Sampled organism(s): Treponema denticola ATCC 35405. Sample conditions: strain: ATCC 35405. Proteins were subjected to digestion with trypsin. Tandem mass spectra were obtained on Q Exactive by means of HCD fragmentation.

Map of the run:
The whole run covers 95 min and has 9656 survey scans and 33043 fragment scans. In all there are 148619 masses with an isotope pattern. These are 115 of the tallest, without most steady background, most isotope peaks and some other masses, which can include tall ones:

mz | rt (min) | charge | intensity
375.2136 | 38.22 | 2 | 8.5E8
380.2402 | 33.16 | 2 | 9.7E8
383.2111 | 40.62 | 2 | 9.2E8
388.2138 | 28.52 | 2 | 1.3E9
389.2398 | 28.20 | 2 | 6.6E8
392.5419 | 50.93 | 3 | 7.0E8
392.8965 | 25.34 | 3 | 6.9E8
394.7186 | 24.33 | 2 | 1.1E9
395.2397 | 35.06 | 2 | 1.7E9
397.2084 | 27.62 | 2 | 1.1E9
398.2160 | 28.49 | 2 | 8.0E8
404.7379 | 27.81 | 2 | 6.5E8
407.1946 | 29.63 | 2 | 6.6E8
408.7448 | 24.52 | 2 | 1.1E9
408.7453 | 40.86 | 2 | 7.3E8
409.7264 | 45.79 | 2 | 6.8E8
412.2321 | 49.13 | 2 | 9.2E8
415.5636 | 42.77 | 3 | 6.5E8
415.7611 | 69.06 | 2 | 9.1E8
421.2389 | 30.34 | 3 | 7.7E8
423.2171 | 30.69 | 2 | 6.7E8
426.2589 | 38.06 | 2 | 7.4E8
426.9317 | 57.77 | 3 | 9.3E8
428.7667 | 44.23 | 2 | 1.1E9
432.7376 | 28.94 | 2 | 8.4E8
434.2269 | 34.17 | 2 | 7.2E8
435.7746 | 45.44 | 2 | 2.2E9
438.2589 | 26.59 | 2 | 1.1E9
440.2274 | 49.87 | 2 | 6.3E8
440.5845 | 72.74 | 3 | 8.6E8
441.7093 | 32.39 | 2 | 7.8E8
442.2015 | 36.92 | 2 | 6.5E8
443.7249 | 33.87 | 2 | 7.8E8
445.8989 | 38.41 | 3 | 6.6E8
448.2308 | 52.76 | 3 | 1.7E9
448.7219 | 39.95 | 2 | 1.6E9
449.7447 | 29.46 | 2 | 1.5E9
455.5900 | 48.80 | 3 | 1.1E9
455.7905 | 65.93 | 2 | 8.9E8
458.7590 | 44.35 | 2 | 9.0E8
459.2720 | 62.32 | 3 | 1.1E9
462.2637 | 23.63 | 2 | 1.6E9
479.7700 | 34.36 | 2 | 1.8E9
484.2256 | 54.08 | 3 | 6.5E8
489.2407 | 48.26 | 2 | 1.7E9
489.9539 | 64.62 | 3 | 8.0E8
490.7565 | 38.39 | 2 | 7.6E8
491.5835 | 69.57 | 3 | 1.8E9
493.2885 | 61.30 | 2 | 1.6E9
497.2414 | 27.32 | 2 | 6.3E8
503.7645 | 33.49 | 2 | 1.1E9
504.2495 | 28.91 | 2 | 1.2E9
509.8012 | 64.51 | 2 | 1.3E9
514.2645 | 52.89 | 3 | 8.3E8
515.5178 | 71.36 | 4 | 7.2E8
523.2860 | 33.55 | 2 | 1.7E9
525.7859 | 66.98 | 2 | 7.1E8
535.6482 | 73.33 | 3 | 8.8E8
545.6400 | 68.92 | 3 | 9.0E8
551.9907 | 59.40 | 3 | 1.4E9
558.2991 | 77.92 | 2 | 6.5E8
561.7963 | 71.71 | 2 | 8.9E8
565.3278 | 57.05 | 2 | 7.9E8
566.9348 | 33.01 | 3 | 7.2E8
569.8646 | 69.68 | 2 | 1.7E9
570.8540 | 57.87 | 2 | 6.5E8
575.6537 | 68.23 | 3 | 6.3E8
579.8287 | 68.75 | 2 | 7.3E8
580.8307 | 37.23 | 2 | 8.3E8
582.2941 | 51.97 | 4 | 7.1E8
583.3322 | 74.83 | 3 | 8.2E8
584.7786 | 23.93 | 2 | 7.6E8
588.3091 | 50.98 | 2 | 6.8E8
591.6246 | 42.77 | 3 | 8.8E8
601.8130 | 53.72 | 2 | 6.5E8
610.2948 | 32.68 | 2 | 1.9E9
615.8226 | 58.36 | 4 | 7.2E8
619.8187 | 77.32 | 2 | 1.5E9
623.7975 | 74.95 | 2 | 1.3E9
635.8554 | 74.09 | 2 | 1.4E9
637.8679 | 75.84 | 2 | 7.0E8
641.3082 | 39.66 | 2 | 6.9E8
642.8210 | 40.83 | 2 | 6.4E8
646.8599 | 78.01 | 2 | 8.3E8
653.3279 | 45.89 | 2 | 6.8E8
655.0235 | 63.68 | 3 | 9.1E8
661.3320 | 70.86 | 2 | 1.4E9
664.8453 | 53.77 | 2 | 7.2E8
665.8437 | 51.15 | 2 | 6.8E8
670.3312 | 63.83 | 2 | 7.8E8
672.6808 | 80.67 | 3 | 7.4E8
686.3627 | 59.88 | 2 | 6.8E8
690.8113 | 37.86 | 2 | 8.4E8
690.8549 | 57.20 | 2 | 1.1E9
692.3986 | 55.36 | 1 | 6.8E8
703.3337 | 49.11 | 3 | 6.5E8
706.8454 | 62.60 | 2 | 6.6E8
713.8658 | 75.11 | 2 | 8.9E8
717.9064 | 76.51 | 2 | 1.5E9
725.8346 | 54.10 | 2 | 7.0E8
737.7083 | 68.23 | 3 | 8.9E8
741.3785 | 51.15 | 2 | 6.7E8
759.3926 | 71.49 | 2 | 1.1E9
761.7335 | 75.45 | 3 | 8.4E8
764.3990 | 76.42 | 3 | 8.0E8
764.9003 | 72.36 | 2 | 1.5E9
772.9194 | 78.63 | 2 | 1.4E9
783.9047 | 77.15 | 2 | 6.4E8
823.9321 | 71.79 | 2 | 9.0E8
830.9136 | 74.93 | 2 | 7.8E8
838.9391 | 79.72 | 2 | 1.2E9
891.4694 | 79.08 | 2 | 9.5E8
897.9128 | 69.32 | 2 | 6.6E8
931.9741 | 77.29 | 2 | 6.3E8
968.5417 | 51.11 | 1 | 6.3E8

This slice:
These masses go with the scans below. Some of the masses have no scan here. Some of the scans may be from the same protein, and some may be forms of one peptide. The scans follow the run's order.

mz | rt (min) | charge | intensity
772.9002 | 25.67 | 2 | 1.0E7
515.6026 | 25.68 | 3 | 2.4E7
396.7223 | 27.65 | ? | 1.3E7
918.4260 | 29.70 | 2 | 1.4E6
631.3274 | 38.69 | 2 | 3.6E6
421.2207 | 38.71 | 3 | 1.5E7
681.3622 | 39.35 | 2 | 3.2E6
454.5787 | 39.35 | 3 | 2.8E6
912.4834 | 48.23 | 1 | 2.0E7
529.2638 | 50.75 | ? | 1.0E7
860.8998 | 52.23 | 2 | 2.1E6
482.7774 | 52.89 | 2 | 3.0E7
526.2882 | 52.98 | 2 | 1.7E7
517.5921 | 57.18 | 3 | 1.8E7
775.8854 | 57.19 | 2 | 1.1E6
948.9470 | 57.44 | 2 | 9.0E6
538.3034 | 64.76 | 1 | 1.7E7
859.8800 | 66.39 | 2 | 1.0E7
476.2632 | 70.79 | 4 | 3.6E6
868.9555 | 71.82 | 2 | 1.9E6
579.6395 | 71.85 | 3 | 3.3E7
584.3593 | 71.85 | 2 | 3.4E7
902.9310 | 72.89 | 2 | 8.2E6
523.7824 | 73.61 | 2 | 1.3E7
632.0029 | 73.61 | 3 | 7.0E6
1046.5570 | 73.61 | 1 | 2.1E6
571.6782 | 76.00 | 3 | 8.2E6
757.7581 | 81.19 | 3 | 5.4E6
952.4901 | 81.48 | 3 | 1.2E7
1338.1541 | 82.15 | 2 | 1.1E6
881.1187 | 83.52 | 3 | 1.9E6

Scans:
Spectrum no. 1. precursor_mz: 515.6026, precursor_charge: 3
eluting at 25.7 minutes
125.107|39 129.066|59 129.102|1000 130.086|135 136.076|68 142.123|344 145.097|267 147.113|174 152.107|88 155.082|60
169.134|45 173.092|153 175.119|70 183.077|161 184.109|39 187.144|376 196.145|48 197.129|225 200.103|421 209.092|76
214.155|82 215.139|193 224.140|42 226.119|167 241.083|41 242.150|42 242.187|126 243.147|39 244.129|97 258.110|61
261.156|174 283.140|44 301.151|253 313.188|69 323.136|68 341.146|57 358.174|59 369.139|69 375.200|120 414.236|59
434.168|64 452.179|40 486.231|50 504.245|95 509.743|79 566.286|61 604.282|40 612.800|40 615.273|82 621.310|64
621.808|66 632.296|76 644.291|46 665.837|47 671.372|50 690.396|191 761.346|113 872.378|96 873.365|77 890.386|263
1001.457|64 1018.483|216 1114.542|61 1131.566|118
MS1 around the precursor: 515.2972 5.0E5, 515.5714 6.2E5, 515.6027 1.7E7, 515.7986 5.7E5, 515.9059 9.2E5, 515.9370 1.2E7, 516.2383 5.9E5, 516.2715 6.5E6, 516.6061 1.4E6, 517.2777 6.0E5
Annotation: 147.113 = y1, 261.156 = y2, 375.200 = y3, 504.245 = y4, 632.296 = y5, 761.346 = y6, 890.386 = y7, 1018.483 = y8, 509.743 = y8^2, 1131.566 = y9, 566.286 = y9^2, 665.837 = y11^2, 215.139 = b2, 414.236 = b4, 129.102 = y1-18, 130.086 = y1-17, 243.147 = y2-18, 244.129 = y2-17, 358.174 = y3-17, 486.231 = y4-18, 615.273 = y5-17, 872.378 = y7-18, 873.365 = y7-17, 1001.457 = y8-17, 1114.542 = y9-17, 621.310 = y10-18^2, 621.808 = y10-17^2, 197.129 = b2-18, 187.144 = a2, 145.097 = int TA-28, 155.082 = int TA-18, 173.092 = int TA, 200.103 = int AQ, 214.155 = int QL-28, 242.150 = int QL, 242.187 = int LK, 258.110 = int EQ, 283.140 = int TAQ-18, 301.151 = int TAQ, 313.188 = int AQL
ID: ITAQLKEEQENNK
Match confidence: 99%

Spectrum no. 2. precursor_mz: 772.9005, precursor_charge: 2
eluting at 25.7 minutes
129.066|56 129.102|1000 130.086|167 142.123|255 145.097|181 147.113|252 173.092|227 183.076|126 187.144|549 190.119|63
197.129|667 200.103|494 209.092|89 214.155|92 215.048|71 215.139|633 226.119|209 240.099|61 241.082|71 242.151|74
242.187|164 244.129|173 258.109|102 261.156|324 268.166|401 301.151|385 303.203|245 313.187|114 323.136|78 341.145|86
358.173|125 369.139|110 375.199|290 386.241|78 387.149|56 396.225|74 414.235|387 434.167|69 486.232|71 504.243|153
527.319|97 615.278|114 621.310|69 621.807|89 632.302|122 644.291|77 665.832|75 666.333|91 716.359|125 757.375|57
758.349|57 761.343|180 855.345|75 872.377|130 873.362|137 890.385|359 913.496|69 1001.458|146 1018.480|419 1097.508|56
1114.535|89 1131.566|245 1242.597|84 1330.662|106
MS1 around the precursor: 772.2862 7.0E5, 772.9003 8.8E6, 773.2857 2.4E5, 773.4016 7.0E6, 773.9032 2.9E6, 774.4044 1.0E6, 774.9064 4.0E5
The same neutral mass as scan 1, in a different charge state and at about the same time. Recurring here: scan 1's y3, y4, y5, y6, y7, y8, y9 and y11^2.
Annotation: 147.113 = y1, 261.156 = y2, 375.199 = y3, 504.243 = y4, 632.302 = y5, 761.343 = y6, 890.385 = y7, 1018.480 = y8, 1131.566 = y9, 1330.662 = y11, 665.832 = y11^2, 716.359 = y12^2, 215.139 = b2, 414.235 = b4, 527.319 = b5, 913.496 = b8, 129.102 = y1-18, 130.086 = y1-17, 244.129 = y2-17, 358.173 = y3-17, 486.232 = y4-18, 615.278 = y5-17, 872.377 = y7-18, 873.362 = y7-17, 1001.458 = y8-17, 1114.535 = y9-17, 1242.597 = y10-17, 621.310 = y10-18^2, 621.807 = y10-17^2, 197.129 = b2-18, 268.166 = b3-18, 396.225 = b4-18, 187.144 = a2, 386.241 = a4, 145.097 = int TA-28, 173.092 = int TA, 200.103 = int AQ, 214.155 = int QL-28, 240.099 = int EQ-18, 242.151 = int QL, 242.187 = int LK, 258.109 = int EQ, 301.151 = int TAQ, 313.187 = int AQL, 369.139 = int EEQ-18, 387.149 = int EEQ, 666.333 = y11^2 isotope
ID: ITAQLKEEQENNK
Match confidence: 99%

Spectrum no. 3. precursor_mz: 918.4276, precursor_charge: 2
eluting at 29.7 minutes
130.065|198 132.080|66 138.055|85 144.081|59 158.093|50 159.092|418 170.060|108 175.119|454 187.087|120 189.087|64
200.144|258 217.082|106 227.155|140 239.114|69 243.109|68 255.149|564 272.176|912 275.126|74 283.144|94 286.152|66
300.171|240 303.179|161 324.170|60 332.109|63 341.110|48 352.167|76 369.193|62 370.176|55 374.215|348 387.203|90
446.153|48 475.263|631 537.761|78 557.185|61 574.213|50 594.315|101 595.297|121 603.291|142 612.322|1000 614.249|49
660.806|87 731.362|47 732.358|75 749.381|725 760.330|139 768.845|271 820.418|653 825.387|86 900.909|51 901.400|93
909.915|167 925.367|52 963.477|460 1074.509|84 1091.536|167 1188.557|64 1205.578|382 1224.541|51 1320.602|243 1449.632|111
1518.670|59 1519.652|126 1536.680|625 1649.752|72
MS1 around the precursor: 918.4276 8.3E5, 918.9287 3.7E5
Annotation: none made
ID: none found

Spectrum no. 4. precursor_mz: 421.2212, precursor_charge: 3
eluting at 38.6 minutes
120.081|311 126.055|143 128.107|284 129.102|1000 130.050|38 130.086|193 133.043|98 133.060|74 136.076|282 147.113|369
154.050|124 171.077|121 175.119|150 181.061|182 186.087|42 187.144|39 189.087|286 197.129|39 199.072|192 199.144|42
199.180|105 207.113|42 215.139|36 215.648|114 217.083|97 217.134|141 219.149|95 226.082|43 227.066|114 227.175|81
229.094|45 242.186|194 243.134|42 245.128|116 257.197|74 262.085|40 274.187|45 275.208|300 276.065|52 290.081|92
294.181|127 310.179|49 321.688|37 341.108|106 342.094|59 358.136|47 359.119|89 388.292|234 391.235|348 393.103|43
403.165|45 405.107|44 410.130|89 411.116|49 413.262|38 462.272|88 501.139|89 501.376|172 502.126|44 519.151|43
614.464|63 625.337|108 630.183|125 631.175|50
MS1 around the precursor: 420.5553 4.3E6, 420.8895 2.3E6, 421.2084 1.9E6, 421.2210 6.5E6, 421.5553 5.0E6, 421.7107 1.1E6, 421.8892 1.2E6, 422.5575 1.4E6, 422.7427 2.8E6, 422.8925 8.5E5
Annotation: 147.113 = y1, 275.208 = y2, 388.292 = y3, 501.376 = y4, 614.464 = y5, 359.119 = b3, 519.151 = b4, 129.102 = y1-18, 130.086 = y1-17, 257.197 = y2-18, 226.082 = b2-18, 227.066 = b2-17, 341.108 = b3-18, 342.094 = b3-17, 501.139 = b4-18, 502.126 = b4-17, 630.183 = b5-18, 403.165 = int C[+57.0215]EL, 405.107 = int DC[+57.0215]E, 133.043 = imm(C(cam))
ID: QDDC[+57.0215]ELILKK
Match confidence: 99%

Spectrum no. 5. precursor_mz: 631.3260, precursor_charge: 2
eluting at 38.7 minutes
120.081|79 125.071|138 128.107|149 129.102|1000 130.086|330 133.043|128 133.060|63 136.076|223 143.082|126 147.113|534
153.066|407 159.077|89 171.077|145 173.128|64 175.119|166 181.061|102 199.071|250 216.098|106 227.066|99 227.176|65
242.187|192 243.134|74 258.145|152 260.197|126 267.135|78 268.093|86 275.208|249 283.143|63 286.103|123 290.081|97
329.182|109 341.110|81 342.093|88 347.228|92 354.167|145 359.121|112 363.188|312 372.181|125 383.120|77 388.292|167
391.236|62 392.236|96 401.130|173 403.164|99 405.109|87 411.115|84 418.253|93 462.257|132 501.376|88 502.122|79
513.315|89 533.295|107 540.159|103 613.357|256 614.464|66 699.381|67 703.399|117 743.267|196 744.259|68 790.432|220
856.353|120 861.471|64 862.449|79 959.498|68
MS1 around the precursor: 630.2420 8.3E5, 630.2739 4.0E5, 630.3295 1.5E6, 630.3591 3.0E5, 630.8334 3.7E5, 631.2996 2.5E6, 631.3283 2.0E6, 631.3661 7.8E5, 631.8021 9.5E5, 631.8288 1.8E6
Same neutral mass as scan 4, at another charge and at about the same time. The peaks in common include scan 4's b3, y1, y2, y3, y4 and y5.
Annotation: 147.113 = y1, 275.208 = y2, 388.292 = y3, 501.376 = y4, 614.464 = y5, 359.121 = b3, 129.102 = y1-18, 130.086 = y1-17, 227.066 = b2-17, 341.110 = b3-18, 342.093 = b3-17, 502.122 = b4-17, 743.267 = b6-18, 744.259 = b6-17, 856.353 = b7-18, 216.098 = a2, 403.164 = int C[+57.0215]EL, 405.109 = int DC[+57.0215]E, 133.043 = imm(C(cam))
ID: QDDC[+57.0215]ELILKK
Match confidence: 99%

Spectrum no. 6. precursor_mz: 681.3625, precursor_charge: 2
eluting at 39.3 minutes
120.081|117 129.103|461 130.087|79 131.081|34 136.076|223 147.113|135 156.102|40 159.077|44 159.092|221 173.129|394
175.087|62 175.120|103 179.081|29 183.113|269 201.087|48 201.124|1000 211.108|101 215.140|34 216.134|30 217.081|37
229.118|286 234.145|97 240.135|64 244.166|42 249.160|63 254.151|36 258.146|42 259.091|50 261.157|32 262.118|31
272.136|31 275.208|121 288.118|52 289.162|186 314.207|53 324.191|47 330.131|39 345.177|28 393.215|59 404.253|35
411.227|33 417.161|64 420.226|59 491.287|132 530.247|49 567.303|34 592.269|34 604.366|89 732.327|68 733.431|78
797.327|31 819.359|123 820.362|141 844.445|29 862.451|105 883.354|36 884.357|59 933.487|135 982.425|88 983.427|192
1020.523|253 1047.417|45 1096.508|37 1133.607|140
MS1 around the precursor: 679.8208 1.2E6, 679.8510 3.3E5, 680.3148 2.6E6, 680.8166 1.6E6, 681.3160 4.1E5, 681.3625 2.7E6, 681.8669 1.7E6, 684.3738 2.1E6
Annotation: 147.113 = y1, 275.208 = y2, 404.253 = y3, 491.287 = y4, 604.366 = y5, 862.451 = y7, 933.487 = y8, 1020.523 = y9, 1133.607 = y10, 567.303 = y10^2, 229.118 = b2, 129.103 = y1-18, 130.087 = y1-17, 844.445 = y7-18, 211.108 = b2-18, 324.191 = b3-18, 411.227 = b4-18, 201.124 = a2, 314.207 = a3, 131.081 = int SA-28, 159.077 = int SA, 201.087 = int AE, 217.081 = int SE, 240.135 = int EK-18, 258.146 = int EK, 259.091 = int EE, 288.118 = int SAE, 330.131 = int AEE, 345.177 = int SEK, 417.161 = int SAEE
ID: EVLSAEELSEKK
Match confidence: 99%

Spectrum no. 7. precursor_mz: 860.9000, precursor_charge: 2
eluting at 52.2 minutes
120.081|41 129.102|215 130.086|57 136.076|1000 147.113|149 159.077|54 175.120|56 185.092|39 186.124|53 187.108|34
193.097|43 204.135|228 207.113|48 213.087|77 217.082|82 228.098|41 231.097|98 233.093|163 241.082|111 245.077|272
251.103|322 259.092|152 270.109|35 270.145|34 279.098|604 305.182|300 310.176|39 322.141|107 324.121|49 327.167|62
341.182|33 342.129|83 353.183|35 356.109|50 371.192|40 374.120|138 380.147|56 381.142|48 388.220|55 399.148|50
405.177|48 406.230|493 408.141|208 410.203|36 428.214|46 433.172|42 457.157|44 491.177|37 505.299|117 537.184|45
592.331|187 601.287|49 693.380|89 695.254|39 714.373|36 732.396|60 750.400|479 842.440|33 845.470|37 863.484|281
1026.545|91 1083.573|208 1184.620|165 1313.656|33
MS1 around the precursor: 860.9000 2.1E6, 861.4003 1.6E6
Annotation: 147.113 = y1, 204.135 = y2, 305.182 = y3, 406.230 = y4, 505.299 = y5, 592.331 = y6, 693.380 = y7, 750.400 = y8, 863.484 = y9, 1026.545 = y10, 1083.573 = y11, 1184.620 = y12, 1313.656 = y13, 279.098 = b2, 408.141 = b3, 537.184 = b4, 695.254 = b6, 129.102 = y1-18, 130.086 = y1-17, 186.124 = y2-18, 187.108 = y2-17, 388.220 = y4-18, 732.396 = y8-18, 845.470 = y9-18, 251.103 = a2, 380.147 = a3, 159.077 = int TG, 213.087 = int ET-18, 217.082 = int DE-28, 231.097 = int ET, 241.082 = int EE-18, 245.077 = int DE, 259.092 = int EE, 322.141 = int TGY, 356.109 = int DEE-18, 374.120 = int DEE, 136.076 = imm(Y)
ID: YDEETGYLGTSVTTGK
Match confidence: 99%

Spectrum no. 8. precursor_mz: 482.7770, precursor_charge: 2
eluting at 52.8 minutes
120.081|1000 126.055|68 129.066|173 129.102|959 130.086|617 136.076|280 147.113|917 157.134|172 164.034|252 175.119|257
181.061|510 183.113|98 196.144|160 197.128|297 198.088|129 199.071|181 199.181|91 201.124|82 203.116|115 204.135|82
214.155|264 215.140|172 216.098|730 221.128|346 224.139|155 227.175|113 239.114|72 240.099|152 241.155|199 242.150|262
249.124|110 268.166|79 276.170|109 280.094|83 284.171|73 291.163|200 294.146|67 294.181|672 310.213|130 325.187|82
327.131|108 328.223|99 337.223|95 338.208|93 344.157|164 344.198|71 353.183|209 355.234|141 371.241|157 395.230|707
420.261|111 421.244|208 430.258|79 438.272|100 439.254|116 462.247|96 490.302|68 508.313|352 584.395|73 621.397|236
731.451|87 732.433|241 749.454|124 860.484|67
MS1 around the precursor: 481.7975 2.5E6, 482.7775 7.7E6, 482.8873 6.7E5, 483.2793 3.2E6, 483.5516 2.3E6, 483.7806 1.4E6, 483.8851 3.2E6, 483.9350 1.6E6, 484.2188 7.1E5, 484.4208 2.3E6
Annotation: 147.113 = y1, 294.181 = y2, 395.230 = y3, 508.313 = y4, 621.397 = y5, 749.454 = y6, 216.098 = b2, 344.157 = b3, 129.102 = y1-18, 130.086 = y1-17, 276.170 = y2-18, 490.302 = y4-18, 731.451 = y6-18, 732.433 = y6-17, 860.484 = y7-17, 430.258 = y7-18^2, 198.088 = b2-18, 199.071 = b2-17, 327.131 = b3-17, 197.128 = int LT-18, 199.181 = int LL-28, 214.155 = int QL-28, 215.140 = int LT, 221.128 = int TF-28, 227.175 = int LL, 242.150 = int QL, 249.124 = int TF, 310.213 = int LLT-18, 328.223 = int LLT, 355.234 = int QLL, 120.081 = imm(F)
ID: SQQLLTFK
Match confidence: 99%

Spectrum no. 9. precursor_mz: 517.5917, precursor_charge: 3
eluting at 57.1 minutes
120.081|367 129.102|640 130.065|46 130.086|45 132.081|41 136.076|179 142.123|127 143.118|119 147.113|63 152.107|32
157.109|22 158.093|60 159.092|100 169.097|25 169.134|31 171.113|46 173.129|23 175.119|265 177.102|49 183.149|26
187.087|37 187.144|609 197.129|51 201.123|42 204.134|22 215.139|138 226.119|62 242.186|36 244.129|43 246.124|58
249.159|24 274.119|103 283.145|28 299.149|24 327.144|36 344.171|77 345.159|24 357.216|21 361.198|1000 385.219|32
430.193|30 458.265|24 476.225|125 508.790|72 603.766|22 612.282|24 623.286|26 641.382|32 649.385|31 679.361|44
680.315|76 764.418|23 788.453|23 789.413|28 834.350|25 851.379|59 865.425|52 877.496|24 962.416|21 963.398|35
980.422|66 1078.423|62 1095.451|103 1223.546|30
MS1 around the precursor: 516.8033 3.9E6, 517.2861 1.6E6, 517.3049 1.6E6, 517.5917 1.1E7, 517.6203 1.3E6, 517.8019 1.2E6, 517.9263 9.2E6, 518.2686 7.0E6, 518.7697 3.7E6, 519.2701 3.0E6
Annotation: 175.119 = y1, 361.198 = y2, 476.225 = y3, 680.315 = y5, 851.379 = y7, 980.422 = y8, 1095.451 = y9, 1223.546 = y10, 215.139 = b2, 157.109 = y1-18, 158.093 = y1-17, 344.171 = y2-17, 834.350 = y7-17, 962.416 = y8-18, 963.398 = y8-17, 1078.423 = y9-17, 603.766 = y10-17^2, 197.129 = b2-18, 187.144 = a2, 242.186 = int IK, 244.129 = int KD, 357.216 = int IKD, 430.193 = int KDEG, 120.081 = imm(F), 159.092 = imm(W)
ID: ITIKDEGNGFDWR
Match confidence: 99%

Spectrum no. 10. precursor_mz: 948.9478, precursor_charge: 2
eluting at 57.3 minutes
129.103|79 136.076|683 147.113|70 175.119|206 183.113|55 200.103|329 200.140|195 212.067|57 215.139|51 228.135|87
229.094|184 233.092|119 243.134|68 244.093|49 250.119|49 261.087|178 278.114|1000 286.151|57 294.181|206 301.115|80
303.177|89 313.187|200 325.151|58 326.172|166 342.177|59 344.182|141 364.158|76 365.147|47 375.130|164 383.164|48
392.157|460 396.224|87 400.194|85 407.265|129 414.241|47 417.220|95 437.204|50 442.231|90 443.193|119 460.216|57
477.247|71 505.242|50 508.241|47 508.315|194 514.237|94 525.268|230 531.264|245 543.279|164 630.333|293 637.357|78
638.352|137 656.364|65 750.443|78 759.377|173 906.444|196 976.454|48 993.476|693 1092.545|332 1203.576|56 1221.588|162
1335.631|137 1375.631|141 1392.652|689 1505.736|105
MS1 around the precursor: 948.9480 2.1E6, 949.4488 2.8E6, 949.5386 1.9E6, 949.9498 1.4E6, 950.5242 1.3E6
Annotation: 175.119 = y1, 303.177 = y2, 417.220 = y3, 531.264 = y4, 630.333 = y5, 759.377 = y6, 906.444 = y7, 993.476 = y8, 1092.545 = y9, 1221.588 = y10, 1335.631 = y11, 1392.652 = y12, 1505.736 = y13, 278.114 = b2, 392.157 = b3, 505.242 = b4, 286.151 = y2-17, 400.194 = y3-17, 514.237 = y4-17, 976.454 = y8-17, 1203.576 = y10-18, 1375.631 = y12-17, 261.087 = b2-17, 375.130 = b3-17, 250.119 = a2, 364.158 = a3, 477.247 = a4, 200.140 = int NI-28, 228.135 = int NI, 229.094 = int NN, 244.093 = int NE, 301.115 = int GNE, 342.177 = int NNI, 136.076 = imm(Y)
ID: YNNIGNEVSFEVNNQR
Match confidence: 99%

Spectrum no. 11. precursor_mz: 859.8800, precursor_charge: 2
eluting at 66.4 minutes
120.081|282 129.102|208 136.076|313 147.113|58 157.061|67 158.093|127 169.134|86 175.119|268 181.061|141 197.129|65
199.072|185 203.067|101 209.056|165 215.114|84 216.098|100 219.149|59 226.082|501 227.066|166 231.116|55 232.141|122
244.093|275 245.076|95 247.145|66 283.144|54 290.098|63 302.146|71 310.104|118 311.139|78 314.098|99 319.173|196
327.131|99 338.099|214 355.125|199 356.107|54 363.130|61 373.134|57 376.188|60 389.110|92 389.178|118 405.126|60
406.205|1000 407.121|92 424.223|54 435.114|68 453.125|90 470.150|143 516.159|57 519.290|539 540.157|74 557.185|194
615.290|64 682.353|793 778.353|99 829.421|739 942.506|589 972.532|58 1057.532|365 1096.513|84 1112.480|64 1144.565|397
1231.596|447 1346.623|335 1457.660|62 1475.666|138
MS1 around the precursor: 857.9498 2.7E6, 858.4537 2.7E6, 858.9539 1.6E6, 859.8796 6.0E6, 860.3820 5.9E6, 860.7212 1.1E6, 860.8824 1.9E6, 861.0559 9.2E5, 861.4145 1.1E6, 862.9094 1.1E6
Annotation: 175.119 = y1, 232.141 = y2, 319.173 = y3, 406.205 = y4, 519.290 = y5, 682.353 = y6, 829.421 = y7, 942.506 = y8, 1057.532 = y9, 1144.565 = y10, 1231.596 = y11, 1346.623 = y12, 1475.666 = y13, 244.093 = b2, 373.134 = b3, 158.093 = y1-17, 215.114 = y2-17, 302.146 = y3-17, 389.178 = y4-17, 1457.660 = y13-18, 226.082 = b2-18, 227.066 = b2-17, 355.125 = b3-18, 356.107 = b3-17, 470.150 = b4-18, 557.185 = b5-18, 216.098 = a2, 203.067 = int DS, 245.076 = int ED, 283.144 = int FY-28, 290.098 = int DSS, 311.139 = int FY, 376.188 = int DLF, 405.126 = int DSSD, 424.223 = int LFY, 120.081 = imm(F), 136.076 = imm(Y)
ID: ENEDSSDLFYISSGR
Match confidence: 99%

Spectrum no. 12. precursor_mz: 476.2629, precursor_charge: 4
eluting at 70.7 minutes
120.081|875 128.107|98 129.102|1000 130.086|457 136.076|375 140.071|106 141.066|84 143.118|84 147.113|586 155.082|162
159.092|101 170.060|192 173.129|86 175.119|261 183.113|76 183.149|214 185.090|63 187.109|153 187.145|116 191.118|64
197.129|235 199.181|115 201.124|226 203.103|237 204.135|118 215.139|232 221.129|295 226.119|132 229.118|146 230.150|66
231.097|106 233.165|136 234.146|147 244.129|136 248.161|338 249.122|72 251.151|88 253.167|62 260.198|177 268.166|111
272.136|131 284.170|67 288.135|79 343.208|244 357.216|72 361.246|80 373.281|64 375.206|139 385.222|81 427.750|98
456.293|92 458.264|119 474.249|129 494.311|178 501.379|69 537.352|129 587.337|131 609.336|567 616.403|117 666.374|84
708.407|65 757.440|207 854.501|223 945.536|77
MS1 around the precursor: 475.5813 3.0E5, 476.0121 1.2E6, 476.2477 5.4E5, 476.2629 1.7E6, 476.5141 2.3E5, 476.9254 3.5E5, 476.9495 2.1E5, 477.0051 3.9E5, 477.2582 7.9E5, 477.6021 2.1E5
Annotation: 147.113 = y1, 260.198 = y2, 373.281 = y3, 187.145 = y3^2, 501.379 = y4, 616.403 = y5, 945.536 = y8, 129.102 = y1-18, 130.086 = y1-17, 494.311 = b4-18, 609.336 = b5-18, 708.407 = b6-18, 215.139 = a2, 357.216 = int DKL, 385.222 = int IRD
ID: ELIRDVTEDDVDKLLK at M+1
Match confidence: 90%

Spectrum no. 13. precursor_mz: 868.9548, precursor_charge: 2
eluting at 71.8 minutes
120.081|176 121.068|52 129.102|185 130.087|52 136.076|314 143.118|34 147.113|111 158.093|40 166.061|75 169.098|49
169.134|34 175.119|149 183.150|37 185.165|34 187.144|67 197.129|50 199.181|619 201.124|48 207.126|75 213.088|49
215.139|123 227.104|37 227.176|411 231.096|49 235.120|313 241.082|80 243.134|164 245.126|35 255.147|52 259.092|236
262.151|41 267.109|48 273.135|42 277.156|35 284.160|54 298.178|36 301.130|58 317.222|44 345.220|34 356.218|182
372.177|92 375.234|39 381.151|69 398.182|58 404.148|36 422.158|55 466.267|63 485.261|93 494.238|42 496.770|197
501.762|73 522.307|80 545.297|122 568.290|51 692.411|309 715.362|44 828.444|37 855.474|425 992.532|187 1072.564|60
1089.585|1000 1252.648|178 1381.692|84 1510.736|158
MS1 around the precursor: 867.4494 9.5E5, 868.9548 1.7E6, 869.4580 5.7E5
Annotation: 175.119 = y1, 262.151 = y2, 375.234 = y3, 522.307 = y4, 692.411 = y6, 855.474 = y7, 992.532 = y8, 496.770 = y8^2, 1089.585 = y9, 545.297 = y9^2, 1252.648 = y10, 1381.692 = y11, 1510.736 = y12, 227.176 = b2, 356.218 = b3, 485.261 = b4, 158.093 = y1-17, 245.126 = y2-17, 1072.564 = y9-17, 199.181 = a2, 201.124 = int LS, 207.126 = int PH-28, 215.139 = int IE-28, 231.096 = int EE-28, 235.120 = int PH, 241.082 = int EE-18, 243.134 = int IE, 259.092 = int EE, 273.135 = int HY-28, 301.130 = int HY, 372.177 = int IEE, 398.182 = int YPH, 404.148 = int EEY-18, 422.158 = int EEY, 568.290 = int PHYGI, 120.081 = imm(F), 136.076 = imm(Y)
ID: LIEEYPHYGIFLSR
Match confidence: 99%

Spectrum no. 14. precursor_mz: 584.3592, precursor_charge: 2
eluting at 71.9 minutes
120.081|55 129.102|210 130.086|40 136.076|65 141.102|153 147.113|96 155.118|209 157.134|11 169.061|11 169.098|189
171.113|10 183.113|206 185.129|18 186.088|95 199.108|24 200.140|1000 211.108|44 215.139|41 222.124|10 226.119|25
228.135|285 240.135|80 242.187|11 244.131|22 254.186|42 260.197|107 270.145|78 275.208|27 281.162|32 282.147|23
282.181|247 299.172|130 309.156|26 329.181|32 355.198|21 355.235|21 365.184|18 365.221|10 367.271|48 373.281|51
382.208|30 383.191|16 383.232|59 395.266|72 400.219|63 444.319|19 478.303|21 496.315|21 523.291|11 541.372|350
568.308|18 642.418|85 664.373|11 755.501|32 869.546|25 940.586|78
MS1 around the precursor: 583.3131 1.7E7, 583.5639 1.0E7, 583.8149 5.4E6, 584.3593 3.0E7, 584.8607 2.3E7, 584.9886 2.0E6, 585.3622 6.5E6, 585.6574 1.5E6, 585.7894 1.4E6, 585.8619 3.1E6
Annotation: 147.113 = y1, 260.197 = y2, 373.281 = y3, 444.319 = y4, 541.372 = y5, 642.418 = y6, 755.501 = y7, 869.546 = y8, 940.586 = y9, 228.135 = b2, 299.172 = b3, 129.102 = y1-18, 130.086 = y1-17, 242.187 = y2-18, 211.108 = b2-17, 281.162 = b3-18, 282.147 = b3-17, 200.140 = a2, 141.102 = int PA-28, 157.134 = int IA-28, 169.098 = int PA, 171.113 = int TP-28, 185.129 = int IA, 186.088 = int AN, 199.108 = int TP, 215.139 = int LT, 270.145 = int TPA, 282.181 = int PAI, 329.181 = int NLT, 383.232 = int LTPA, 395.266 = int PAIL, 400.219 = int ANLT
ID: NIANLTPAILK
Match confidence: 99%

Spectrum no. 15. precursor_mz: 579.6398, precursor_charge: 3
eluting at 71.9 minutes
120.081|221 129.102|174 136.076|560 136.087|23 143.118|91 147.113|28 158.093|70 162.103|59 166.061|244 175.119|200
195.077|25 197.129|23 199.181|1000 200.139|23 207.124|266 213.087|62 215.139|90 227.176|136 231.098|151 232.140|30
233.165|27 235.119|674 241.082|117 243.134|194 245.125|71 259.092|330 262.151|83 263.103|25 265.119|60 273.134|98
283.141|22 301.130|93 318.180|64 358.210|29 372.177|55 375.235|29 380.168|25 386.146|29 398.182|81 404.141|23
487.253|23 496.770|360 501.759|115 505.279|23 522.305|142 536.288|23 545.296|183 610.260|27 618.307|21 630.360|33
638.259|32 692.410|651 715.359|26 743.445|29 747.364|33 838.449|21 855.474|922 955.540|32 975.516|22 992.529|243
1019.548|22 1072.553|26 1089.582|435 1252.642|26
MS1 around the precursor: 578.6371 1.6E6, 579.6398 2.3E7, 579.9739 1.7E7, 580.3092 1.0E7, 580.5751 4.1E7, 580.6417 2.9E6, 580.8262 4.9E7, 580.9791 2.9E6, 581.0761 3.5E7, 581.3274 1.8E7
Same neutral mass as scan 13, at another charge and at about the same time. Recurring here: that scan's y4, y6, y7, y8, y8^2, y9, y9^2 and y10.
Annotation: 175.119 = y1, 262.151 = y2, 375.235 = y3, 522.305 = y4, 692.410 = y6, 855.474 = y7, 992.529 = y8, 496.770 = y8^2, 1089.582 = y9, 545.296 = y9^2, 1252.642 = y10, 227.176 = b2, 158.093 = y1-17, 245.125 = y2-17, 358.210 = y3-17, 505.279 = y4-17, 838.449 = y7-17, 1072.553 = y9-17, 536.288 = y9-18^2, 747.364 = y12-17^2, 199.181 = a2, 207.124 = int PH-28, 215.139 = int IE-28, 231.098 = int EE-28, 235.119 = int PH, 241.082 = int EE-18, 243.134 = int IE, 259.092 = int EE, 273.134 = int HY-28, 301.130 = int HY, 318.180 = int GIF, 372.177 = int IEE, 398.182 = int YPH, 715.359 = int PHYGIF, 120.081 = imm(F), 136.076 = imm(Y)
ID: LIEEYPHYGIFLSR
Match confidence: 99%

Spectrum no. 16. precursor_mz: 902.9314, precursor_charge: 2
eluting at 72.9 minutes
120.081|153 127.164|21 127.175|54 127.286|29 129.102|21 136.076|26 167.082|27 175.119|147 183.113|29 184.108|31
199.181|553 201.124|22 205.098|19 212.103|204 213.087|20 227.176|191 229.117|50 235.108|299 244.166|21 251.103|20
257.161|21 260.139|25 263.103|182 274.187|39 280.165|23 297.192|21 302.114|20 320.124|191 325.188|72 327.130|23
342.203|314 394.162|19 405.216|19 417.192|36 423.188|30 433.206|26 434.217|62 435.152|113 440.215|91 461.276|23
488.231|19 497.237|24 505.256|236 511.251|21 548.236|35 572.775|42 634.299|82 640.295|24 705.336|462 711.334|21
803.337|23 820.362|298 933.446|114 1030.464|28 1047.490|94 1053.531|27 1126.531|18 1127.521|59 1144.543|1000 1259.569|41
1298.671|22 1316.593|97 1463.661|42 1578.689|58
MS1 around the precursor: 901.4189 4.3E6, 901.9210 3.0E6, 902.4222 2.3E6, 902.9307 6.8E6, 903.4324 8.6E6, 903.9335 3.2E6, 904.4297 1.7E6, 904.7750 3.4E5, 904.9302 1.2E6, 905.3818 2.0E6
Annotation: 175.119 = y1, 274.187 = y2, 434.217 = y3, 505.256 = y4, 634.299 = y5, 705.336 = y6, 820.362 = y7, 933.446 = y8, 1047.490 = y9, 1144.543 = y10, 572.775 = y10^2, 1259.569 = y11, 1316.593 = y12, 1463.661 = y13, 1578.689 = y14, 227.176 = b2, 342.203 = b3, 257.161 = y2-17, 417.192 = y3-17, 488.231 = y4-17, 803.337 = y7-17, 1030.464 = y9-17, 1126.531 = y10-18, 1127.521 = y10-17, 199.181 = a2, 184.108 = int PN-28, 201.124 = int ID-28, 205.098 = int FG, 212.103 = int PN, 213.087 = int DP, 229.117 = int ID, 235.108 = int DF-28, 263.103 = int DF, 320.124 = int DFG, 325.188 = int PNI, 327.130 = int DPN, 433.206 = int IDFG, 435.152 = int DFGD, 440.215 = int DPNI, 511.251 = int PNIDA, 640.295 = int PNIDAE, 120.081 = imm(F)
ID: IIDFGDPNIDAEAC[+57.0215]VR
Match confidence: 99%

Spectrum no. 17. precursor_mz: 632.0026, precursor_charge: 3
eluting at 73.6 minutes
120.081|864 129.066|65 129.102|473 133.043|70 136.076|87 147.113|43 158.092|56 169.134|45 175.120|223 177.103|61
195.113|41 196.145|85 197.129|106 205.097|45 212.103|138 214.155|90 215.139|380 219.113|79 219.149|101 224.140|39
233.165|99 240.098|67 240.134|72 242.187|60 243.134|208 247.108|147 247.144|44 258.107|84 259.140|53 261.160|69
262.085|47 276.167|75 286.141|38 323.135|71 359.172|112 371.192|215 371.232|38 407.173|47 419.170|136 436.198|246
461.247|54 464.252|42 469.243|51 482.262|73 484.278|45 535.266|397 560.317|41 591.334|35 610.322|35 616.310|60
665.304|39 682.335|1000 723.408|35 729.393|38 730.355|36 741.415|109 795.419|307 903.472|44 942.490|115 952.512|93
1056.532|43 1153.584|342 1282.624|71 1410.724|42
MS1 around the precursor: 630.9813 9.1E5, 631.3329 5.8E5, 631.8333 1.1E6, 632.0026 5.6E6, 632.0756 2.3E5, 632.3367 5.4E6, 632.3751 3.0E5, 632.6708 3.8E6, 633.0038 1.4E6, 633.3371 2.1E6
Annotation: 175.120 = y1, 276.167 = y2, 436.198 = y3, 535.266 = y4, 682.335 = y5, 795.419 = y6, 942.490 = y7, 1056.532 = y8, 1153.584 = y9, 1282.624 = y10, 1410.724 = y11, 243.134 = b2, 371.192 = b3, 484.278 = b4, 741.415 = b6, 952.512 = b8, 158.092 = y1-17, 259.140 = y2-17, 419.170 = y3-17, 665.304 = y5-17, 723.408 = b6-18, 215.139 = a2, 212.103 = int PN, 219.149 = int FV-28, 233.165 = int FL-28, 240.098 = int EQ-18, 242.187 = int IK, 247.144 = int FV, 258.107 = int EQ, 261.160 = int FL, 262.085 = int C[+57.0215]T, 359.172 = int PNF, 371.232 = int IKE, 407.173 = int FVC[+57.0215], 469.243 = int KEPN, 120.081 = imm(F), 133.043 = imm(C(cam))
ID: LEQIKEPNFLFVC[+57.0215]TR
Match confidence: 99%

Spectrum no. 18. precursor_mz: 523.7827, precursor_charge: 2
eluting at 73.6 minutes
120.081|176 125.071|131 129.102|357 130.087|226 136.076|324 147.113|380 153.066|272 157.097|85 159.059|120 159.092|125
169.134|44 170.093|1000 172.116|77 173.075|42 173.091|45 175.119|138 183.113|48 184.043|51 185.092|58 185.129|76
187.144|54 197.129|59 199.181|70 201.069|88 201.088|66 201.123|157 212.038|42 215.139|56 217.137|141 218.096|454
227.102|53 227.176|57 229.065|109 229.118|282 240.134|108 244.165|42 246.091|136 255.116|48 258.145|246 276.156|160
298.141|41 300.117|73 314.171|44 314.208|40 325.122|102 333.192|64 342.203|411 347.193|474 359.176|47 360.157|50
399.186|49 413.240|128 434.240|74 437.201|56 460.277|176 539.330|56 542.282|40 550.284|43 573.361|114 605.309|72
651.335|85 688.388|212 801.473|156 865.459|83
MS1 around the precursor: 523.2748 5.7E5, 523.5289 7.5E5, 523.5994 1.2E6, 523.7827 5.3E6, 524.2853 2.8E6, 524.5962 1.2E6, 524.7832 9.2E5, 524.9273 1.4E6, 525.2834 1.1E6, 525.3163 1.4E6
Annotation: 147.113 = y1, 276.156 = y2, 347.193 = y3, 460.277 = y4, 573.361 = y5, 688.388 = y6, 801.473 = y7, 246.091 = b2, 359.176 = b3, 129.102 = y1-18, 130.087 = y1-17, 258.145 = y2-18, 229.065 = b2-17, 218.096 = a2, 314.171 = int IAE, 342.203 = int LDL, 360.157 = int MLD, 413.240 = int DLIA
ID: NMLDLIAEK
Match confidence: 99%

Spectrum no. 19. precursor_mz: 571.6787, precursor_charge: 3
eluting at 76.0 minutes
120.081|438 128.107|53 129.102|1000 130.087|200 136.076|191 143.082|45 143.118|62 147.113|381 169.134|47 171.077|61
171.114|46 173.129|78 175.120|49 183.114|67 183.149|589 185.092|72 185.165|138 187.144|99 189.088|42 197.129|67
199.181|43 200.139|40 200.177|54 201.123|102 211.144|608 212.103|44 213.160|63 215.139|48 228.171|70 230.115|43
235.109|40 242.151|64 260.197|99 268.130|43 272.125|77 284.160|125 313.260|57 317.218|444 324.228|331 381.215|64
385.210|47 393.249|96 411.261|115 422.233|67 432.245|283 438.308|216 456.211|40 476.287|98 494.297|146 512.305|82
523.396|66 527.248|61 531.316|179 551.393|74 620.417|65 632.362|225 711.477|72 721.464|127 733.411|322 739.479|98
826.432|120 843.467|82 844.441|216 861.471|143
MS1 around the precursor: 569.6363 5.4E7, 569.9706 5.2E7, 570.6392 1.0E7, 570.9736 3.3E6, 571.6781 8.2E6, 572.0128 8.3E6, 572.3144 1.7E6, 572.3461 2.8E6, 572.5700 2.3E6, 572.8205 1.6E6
Annotation: 147.113 = y1, 260.197 = y2, 317.218 = y3, 432.245 = y4, 531.316 = y5, 632.362 = y6, 733.411 = y7, 861.471 = y8, 228.171 = b2, 438.308 = b4, 551.393 = b5, 739.479 = b7, 129.102 = y1-18, 130.087 = y1-17, 843.467 = y8-18, 844.441 = y8-17, 422.233 = y8-18^2, 211.144 = b2-17, 620.417 = b6-18, 721.464 = b7-18, 200.177 = a2, 523.396 = a5, 711.477 = a7, 143.118 = int GL-28, 169.134 = int VP-28, 171.077 = int ST-18, 171.114 = int GL, 173.129 = int IS-28, 183.114 = int IS-18, 187.144 = int TI-28, 189.088 = int ST, 197.129 = int VP, 201.123 = int IS, 212.103 = int QT-18, 215.139 = int TI, 230.115 = int QT, 242.151 = int IQ, 272.125 = int VDG, 324.228 = int PII, 385.210 = int VDGL, 411.261 = int PIIS, 512.305 = int PIIST
ID: KVPIISTIQTTVDGLK
Match confidence: 99%

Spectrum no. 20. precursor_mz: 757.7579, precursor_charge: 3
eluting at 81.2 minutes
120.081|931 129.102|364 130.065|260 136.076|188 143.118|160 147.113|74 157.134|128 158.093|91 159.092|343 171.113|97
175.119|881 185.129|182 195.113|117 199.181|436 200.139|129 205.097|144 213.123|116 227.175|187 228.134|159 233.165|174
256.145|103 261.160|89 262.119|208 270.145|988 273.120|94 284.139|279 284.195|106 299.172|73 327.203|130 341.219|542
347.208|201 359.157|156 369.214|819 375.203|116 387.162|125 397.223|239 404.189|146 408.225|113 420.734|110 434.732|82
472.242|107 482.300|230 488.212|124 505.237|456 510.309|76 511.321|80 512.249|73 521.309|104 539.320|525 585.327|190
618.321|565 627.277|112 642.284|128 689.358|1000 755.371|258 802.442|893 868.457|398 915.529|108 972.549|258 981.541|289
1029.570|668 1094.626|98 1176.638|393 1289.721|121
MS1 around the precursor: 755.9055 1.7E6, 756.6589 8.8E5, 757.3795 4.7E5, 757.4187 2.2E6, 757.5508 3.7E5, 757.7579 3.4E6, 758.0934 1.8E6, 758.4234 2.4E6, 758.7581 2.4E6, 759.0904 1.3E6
Annotation: 175.119 = y1, 404.189 = y3, 505.237 = y4, 618.321 = y5, 689.358 = y6, 802.442 = y7, 915.529 = y8, 972.549 = y9, 1029.570 = y10, 1176.638 = y11, 1289.721 = y12, 227.175 = b2, 585.327 = b5, 868.457 = b7, 434.732 = b7^2, 981.541 = b8, 1094.626 = b9, 158.093 = y1-17, 273.120 = y2-17, 387.162 = y3-17, 488.212 = y4-17, 199.181 = a2, 143.118 = int GI-28, 157.134 = int IA-28, 171.113 = int GI, 185.129 = int IA, 205.097 = int FG, 228.134 = int GGI, 233.165 = int LF-28, 256.145 = int PW-28, 261.160 = int LF, 262.119 = int FGG, 284.139 = int PW, 284.195 = int GII, 341.219 = int GGII, 359.157 = int KDD, 375.203 = int LFGG, 397.223 = int PWL, 472.242 = int IKDD, 510.309 = int PWLL, 512.249 = int DPWL, 120.081 = imm(F), 159.092 = imm(W)
ID: IIKDDPWLLFGGIIAITNDR at M+1
Match confidence: 99%

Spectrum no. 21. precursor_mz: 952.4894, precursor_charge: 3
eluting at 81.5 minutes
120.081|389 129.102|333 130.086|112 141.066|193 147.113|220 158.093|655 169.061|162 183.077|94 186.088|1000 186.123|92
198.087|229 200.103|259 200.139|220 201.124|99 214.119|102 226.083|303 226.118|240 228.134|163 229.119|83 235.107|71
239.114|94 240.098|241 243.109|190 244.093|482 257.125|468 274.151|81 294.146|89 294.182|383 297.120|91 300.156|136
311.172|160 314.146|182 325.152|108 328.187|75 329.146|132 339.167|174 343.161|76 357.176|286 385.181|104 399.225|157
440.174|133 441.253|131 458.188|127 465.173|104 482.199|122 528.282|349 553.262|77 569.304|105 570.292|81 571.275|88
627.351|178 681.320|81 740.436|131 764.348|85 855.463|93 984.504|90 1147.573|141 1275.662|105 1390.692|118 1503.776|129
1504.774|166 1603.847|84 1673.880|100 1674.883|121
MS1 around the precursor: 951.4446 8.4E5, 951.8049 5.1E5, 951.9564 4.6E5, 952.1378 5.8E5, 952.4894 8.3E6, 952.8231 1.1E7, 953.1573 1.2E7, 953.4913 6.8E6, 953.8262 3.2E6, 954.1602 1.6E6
Annotation: 147.113 = y1, 294.182 = y2, 441.253 = y3, 528.282 = y4, 627.351 = y5, 740.436 = y6, 855.463 = y7, 984.504 = y8, 1147.573 = y9, 1275.662 = y10, 1390.692 = y11, 1503.776 = y12, 1673.880 = y14, 186.088 = b2, 257.125 = b3, 385.181 = b4, 129.102 = y1-18, 130.086 = y1-17, 169.061 = b2-17, 239.114 = b3-18, 240.098 = b3-17, 482.199 = b5-17, 158.093 = a2, 186.123 = int NV-28, 200.103 = int AQ, 200.139 = int NI-28, 201.124 = int DI-28, 214.119 = int NV, 226.083 = int EN-18, 228.134 = int NI, 229.119 = int DI, 235.107 = int SF, 243.109 = int QN, 244.093 = int EN, 300.156 = int DIA, 314.146 = int AQN, 325.152 = int ENV-18, 328.187 = int VDI, 329.146 = int NVD, 339.167 = int NIE-18, 343.161 = int ENV, 357.176 = int NIE, 399.225 = int VDIA, 458.188 = int ENVD, 120.081 = imm(F), 1504.774 = y12 isotope, 1674.883 = y14 isotope
ID: NAAQNIENVDIAVLDKYEDIVSFFK
Match confidence: 99%

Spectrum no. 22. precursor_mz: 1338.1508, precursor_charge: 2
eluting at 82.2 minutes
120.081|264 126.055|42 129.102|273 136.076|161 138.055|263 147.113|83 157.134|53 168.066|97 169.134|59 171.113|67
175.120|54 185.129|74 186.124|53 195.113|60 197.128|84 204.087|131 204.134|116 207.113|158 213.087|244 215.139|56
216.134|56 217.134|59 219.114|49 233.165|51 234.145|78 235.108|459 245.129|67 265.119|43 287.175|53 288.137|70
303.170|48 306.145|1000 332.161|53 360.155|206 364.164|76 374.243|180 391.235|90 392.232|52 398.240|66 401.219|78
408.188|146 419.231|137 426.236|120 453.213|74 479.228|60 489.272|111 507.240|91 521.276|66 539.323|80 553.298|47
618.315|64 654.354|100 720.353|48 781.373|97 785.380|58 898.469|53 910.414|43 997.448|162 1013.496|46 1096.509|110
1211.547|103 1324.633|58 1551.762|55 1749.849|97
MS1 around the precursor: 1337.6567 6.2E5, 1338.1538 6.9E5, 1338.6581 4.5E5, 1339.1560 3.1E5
Annotation: 147.113 = y1, 204.134 = y2, 374.243 = y4, 489.272 = y5, 618.315 = y6, 781.373 = y7, 910.414 = y8, 997.448 = y9, 1096.509 = y10, 1211.547 = y11, 1324.633 = y12, 1551.762 = y15, 1749.849 = y17, 235.108 = b2, 306.145 = b3, 419.231 = b4, 129.102 = y1-18, 186.124 = y2-18, 288.137 = b3-18, 401.219 = b4-18, 207.113 = a2, 391.235 = a4, 157.134 = int AL-28, 171.113 = int GL, 185.129 = int AL, 213.087 = int PD, 217.134 = int FP-28, 219.114 = int FA, 245.129 = int FP, 360.155 = int FPD, 426.236 = int PTGGL, 539.323 = int PTGGLI, 120.081 = imm(F), 136.076 = imm(Y)
ID: SFALFPDFPTGGLIDVSEYEDGLGK at M+1
Match confidence: 99%

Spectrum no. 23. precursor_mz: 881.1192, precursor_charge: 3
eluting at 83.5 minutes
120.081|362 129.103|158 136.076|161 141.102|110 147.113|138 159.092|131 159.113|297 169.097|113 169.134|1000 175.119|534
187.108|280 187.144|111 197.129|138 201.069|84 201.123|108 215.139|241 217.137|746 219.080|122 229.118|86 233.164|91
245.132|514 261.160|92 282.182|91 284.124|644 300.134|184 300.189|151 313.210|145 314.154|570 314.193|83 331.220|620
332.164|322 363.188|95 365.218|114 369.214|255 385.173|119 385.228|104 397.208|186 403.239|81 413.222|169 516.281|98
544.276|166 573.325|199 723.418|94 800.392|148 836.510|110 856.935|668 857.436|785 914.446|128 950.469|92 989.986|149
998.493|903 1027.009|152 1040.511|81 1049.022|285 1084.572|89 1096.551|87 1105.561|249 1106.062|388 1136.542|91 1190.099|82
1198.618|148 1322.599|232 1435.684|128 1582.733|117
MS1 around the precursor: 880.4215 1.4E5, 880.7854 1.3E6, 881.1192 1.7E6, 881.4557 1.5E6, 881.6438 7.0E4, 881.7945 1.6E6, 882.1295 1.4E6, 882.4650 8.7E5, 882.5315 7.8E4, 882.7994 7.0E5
Annotation: 175.119 = y1, 331.220 = y2, 800.392 = y13^2, 856.935 = y14^2, 914.446 = y15^2, 998.493 = y17^2, 1049.022 = y18^2, 1105.561 = y19^2, 1198.618 = y21^2, 245.132 = b2, 332.164 = b3, 313.210 = y2-18, 314.193 = y2-17, 1136.542 = y9-17, 1322.599 = y11-17, 1435.684 = y12-17, 989.986 = y17-17^2, 1040.511 = y18-17^2, 1096.551 = y19-18^2, 1190.099 = y21-17^2, 314.154 = b3-18, 413.222 = b4-18, 217.137 = a2, 141.102 = int PA-28, 159.113 = int SV-28, 169.097 = int PA, 187.108 = int SV, 187.144 = int LT-28, 197.129 = int LT-18, 201.069 = int MS-18, 201.123 = int DI-28, 215.139 = int LT, 219.080 = int MS, 229.118 = int DI, 233.164 = int IF-28, 261.160 = int IF, 284.124 = int PAD, 385.173 = int TPAD, 397.208 = int PADI, 544.276 = int PADIF, 120.081 = imm(F), 857.436 = y14^2 isotope, 1106.062 = y19^2 isotope
ID: LMSVLTPADIFIGEMAFLMNDRR at M+1
Match confidence: 90%

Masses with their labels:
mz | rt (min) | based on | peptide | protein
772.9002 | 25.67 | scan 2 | ITAQLKEEQENNK | Cyclic nucleotide-binding protein (Q73RI6)
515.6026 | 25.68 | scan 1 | ITAQLKEEQENNK | Cyclic nucleotide-binding protein (Q73RI6)
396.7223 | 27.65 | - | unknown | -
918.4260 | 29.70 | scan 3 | unknown | -
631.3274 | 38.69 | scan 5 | QDDC[+57.0215]ELILKK | accB
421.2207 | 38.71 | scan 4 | QDDC[+57.0215]ELILKK | accB
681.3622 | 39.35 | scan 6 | EVLSAEELSEKK | Topoisomerase IV, A subunit, putative (Q73KU9)
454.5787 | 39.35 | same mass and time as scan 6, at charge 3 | EVLSAEELSEKK | Topoisomerase IV, A subunit, putative (Q73KU9)
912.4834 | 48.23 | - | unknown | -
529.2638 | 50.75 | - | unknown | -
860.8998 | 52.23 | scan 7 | YDEETGYLGTSVTTGK | Topoisomerase IV, A subunit, putative (Q73KU9)
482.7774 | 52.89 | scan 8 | SQQLLTFK | Cyclic nucleotide-binding protein (Q73RI6)
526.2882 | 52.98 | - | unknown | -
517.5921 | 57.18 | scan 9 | ITIKDEGNGFDWR | Cyclic nucleotide-binding protein (Q73RI6)
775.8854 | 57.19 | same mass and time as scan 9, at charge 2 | ITIKDEGNGFDWR | Cyclic nucleotide-binding protein (Q73RI6)
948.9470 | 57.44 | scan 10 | YNNIGNEVSFEVNNQR | Cyclic nucleotide-binding protein (Q73RI6)
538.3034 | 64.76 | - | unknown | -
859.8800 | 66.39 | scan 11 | ENEDSSDLFYISSGR | Cyclic nucleotide-binding protein (Q73RI6)
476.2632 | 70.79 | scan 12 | ELIRDVTEDDVDKLLK at M+1 | Topoisomerase IV, A subunit, putative (Q73KU9)
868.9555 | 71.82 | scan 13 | LIEEYPHYGIFLSR | Cyclic nucleotide-binding protein (Q73RI6)
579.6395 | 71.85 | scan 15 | LIEEYPHYGIFLSR | Cyclic nucleotide-binding protein (Q73RI6)
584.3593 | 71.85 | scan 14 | NIANLTPAILK | Cyclic nucleotide-binding protein (Q73RI6)
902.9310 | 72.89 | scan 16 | IIDFGDPNIDAEAC[+57.0215]VR | Cyclic nucleotide-binding protein (Q73RI6)
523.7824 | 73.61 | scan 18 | NMLDLIAEK | Cyclic nucleotide-binding protein (Q73RI6)
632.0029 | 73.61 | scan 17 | LEQIKEPNFLFVC[+57.0215]TR | Cyclic nucleotide-binding protein (Q73RI6)
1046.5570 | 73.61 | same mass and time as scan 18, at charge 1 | NMLDLIAEK | Cyclic nucleotide-binding protein (Q73RI6)
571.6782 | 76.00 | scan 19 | KVPIISTIQTTVDGLK | Cyclic nucleotide-binding protein (Q73RI6)
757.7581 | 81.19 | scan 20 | IIKDDPWLLFGGIIAITNDR at M+1 | Cyclic nucleotide-binding protein (Q73RI6)
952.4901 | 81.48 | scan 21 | NAAQNIENVDIAVLDKYEDIVSFFK | Cyclic nucleotide-binding protein (Q73RI6)
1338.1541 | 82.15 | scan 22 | SFALFPDFPTGGLIDVSEYEDGLGK at M+1 | Topoisomerase IV, A subunit, putative (Q73KU9)
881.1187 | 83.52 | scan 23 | LMSVLTPADIFIGEMAFLMNDRR at M+1 | Cyclic nucleotide-binding protein (Q73RI6)

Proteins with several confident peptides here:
- Scans 1, 2, 8, 9, 10, 11, 13, 14, 15, 16, 17, 18, 19, 20, 21 and 23: 14 peptides of Cyclic nucleotide-binding protein (TDE_0102, Q73RI6). These scans cover residues 3-43, 51-86, 92-106, 211-219, 243-255, 283-317, 325-339, 348-370, 393-406 and 418-430 of its 430 residues.
- Scans 6, 7, 12 and 22: 4 peptides of Topoisomerase IV, A subunit, putative (TDE_2118, Q73KU9). These scans cover residues 184-208, 380-395, 476-491 and 628-639 of its 703 residues.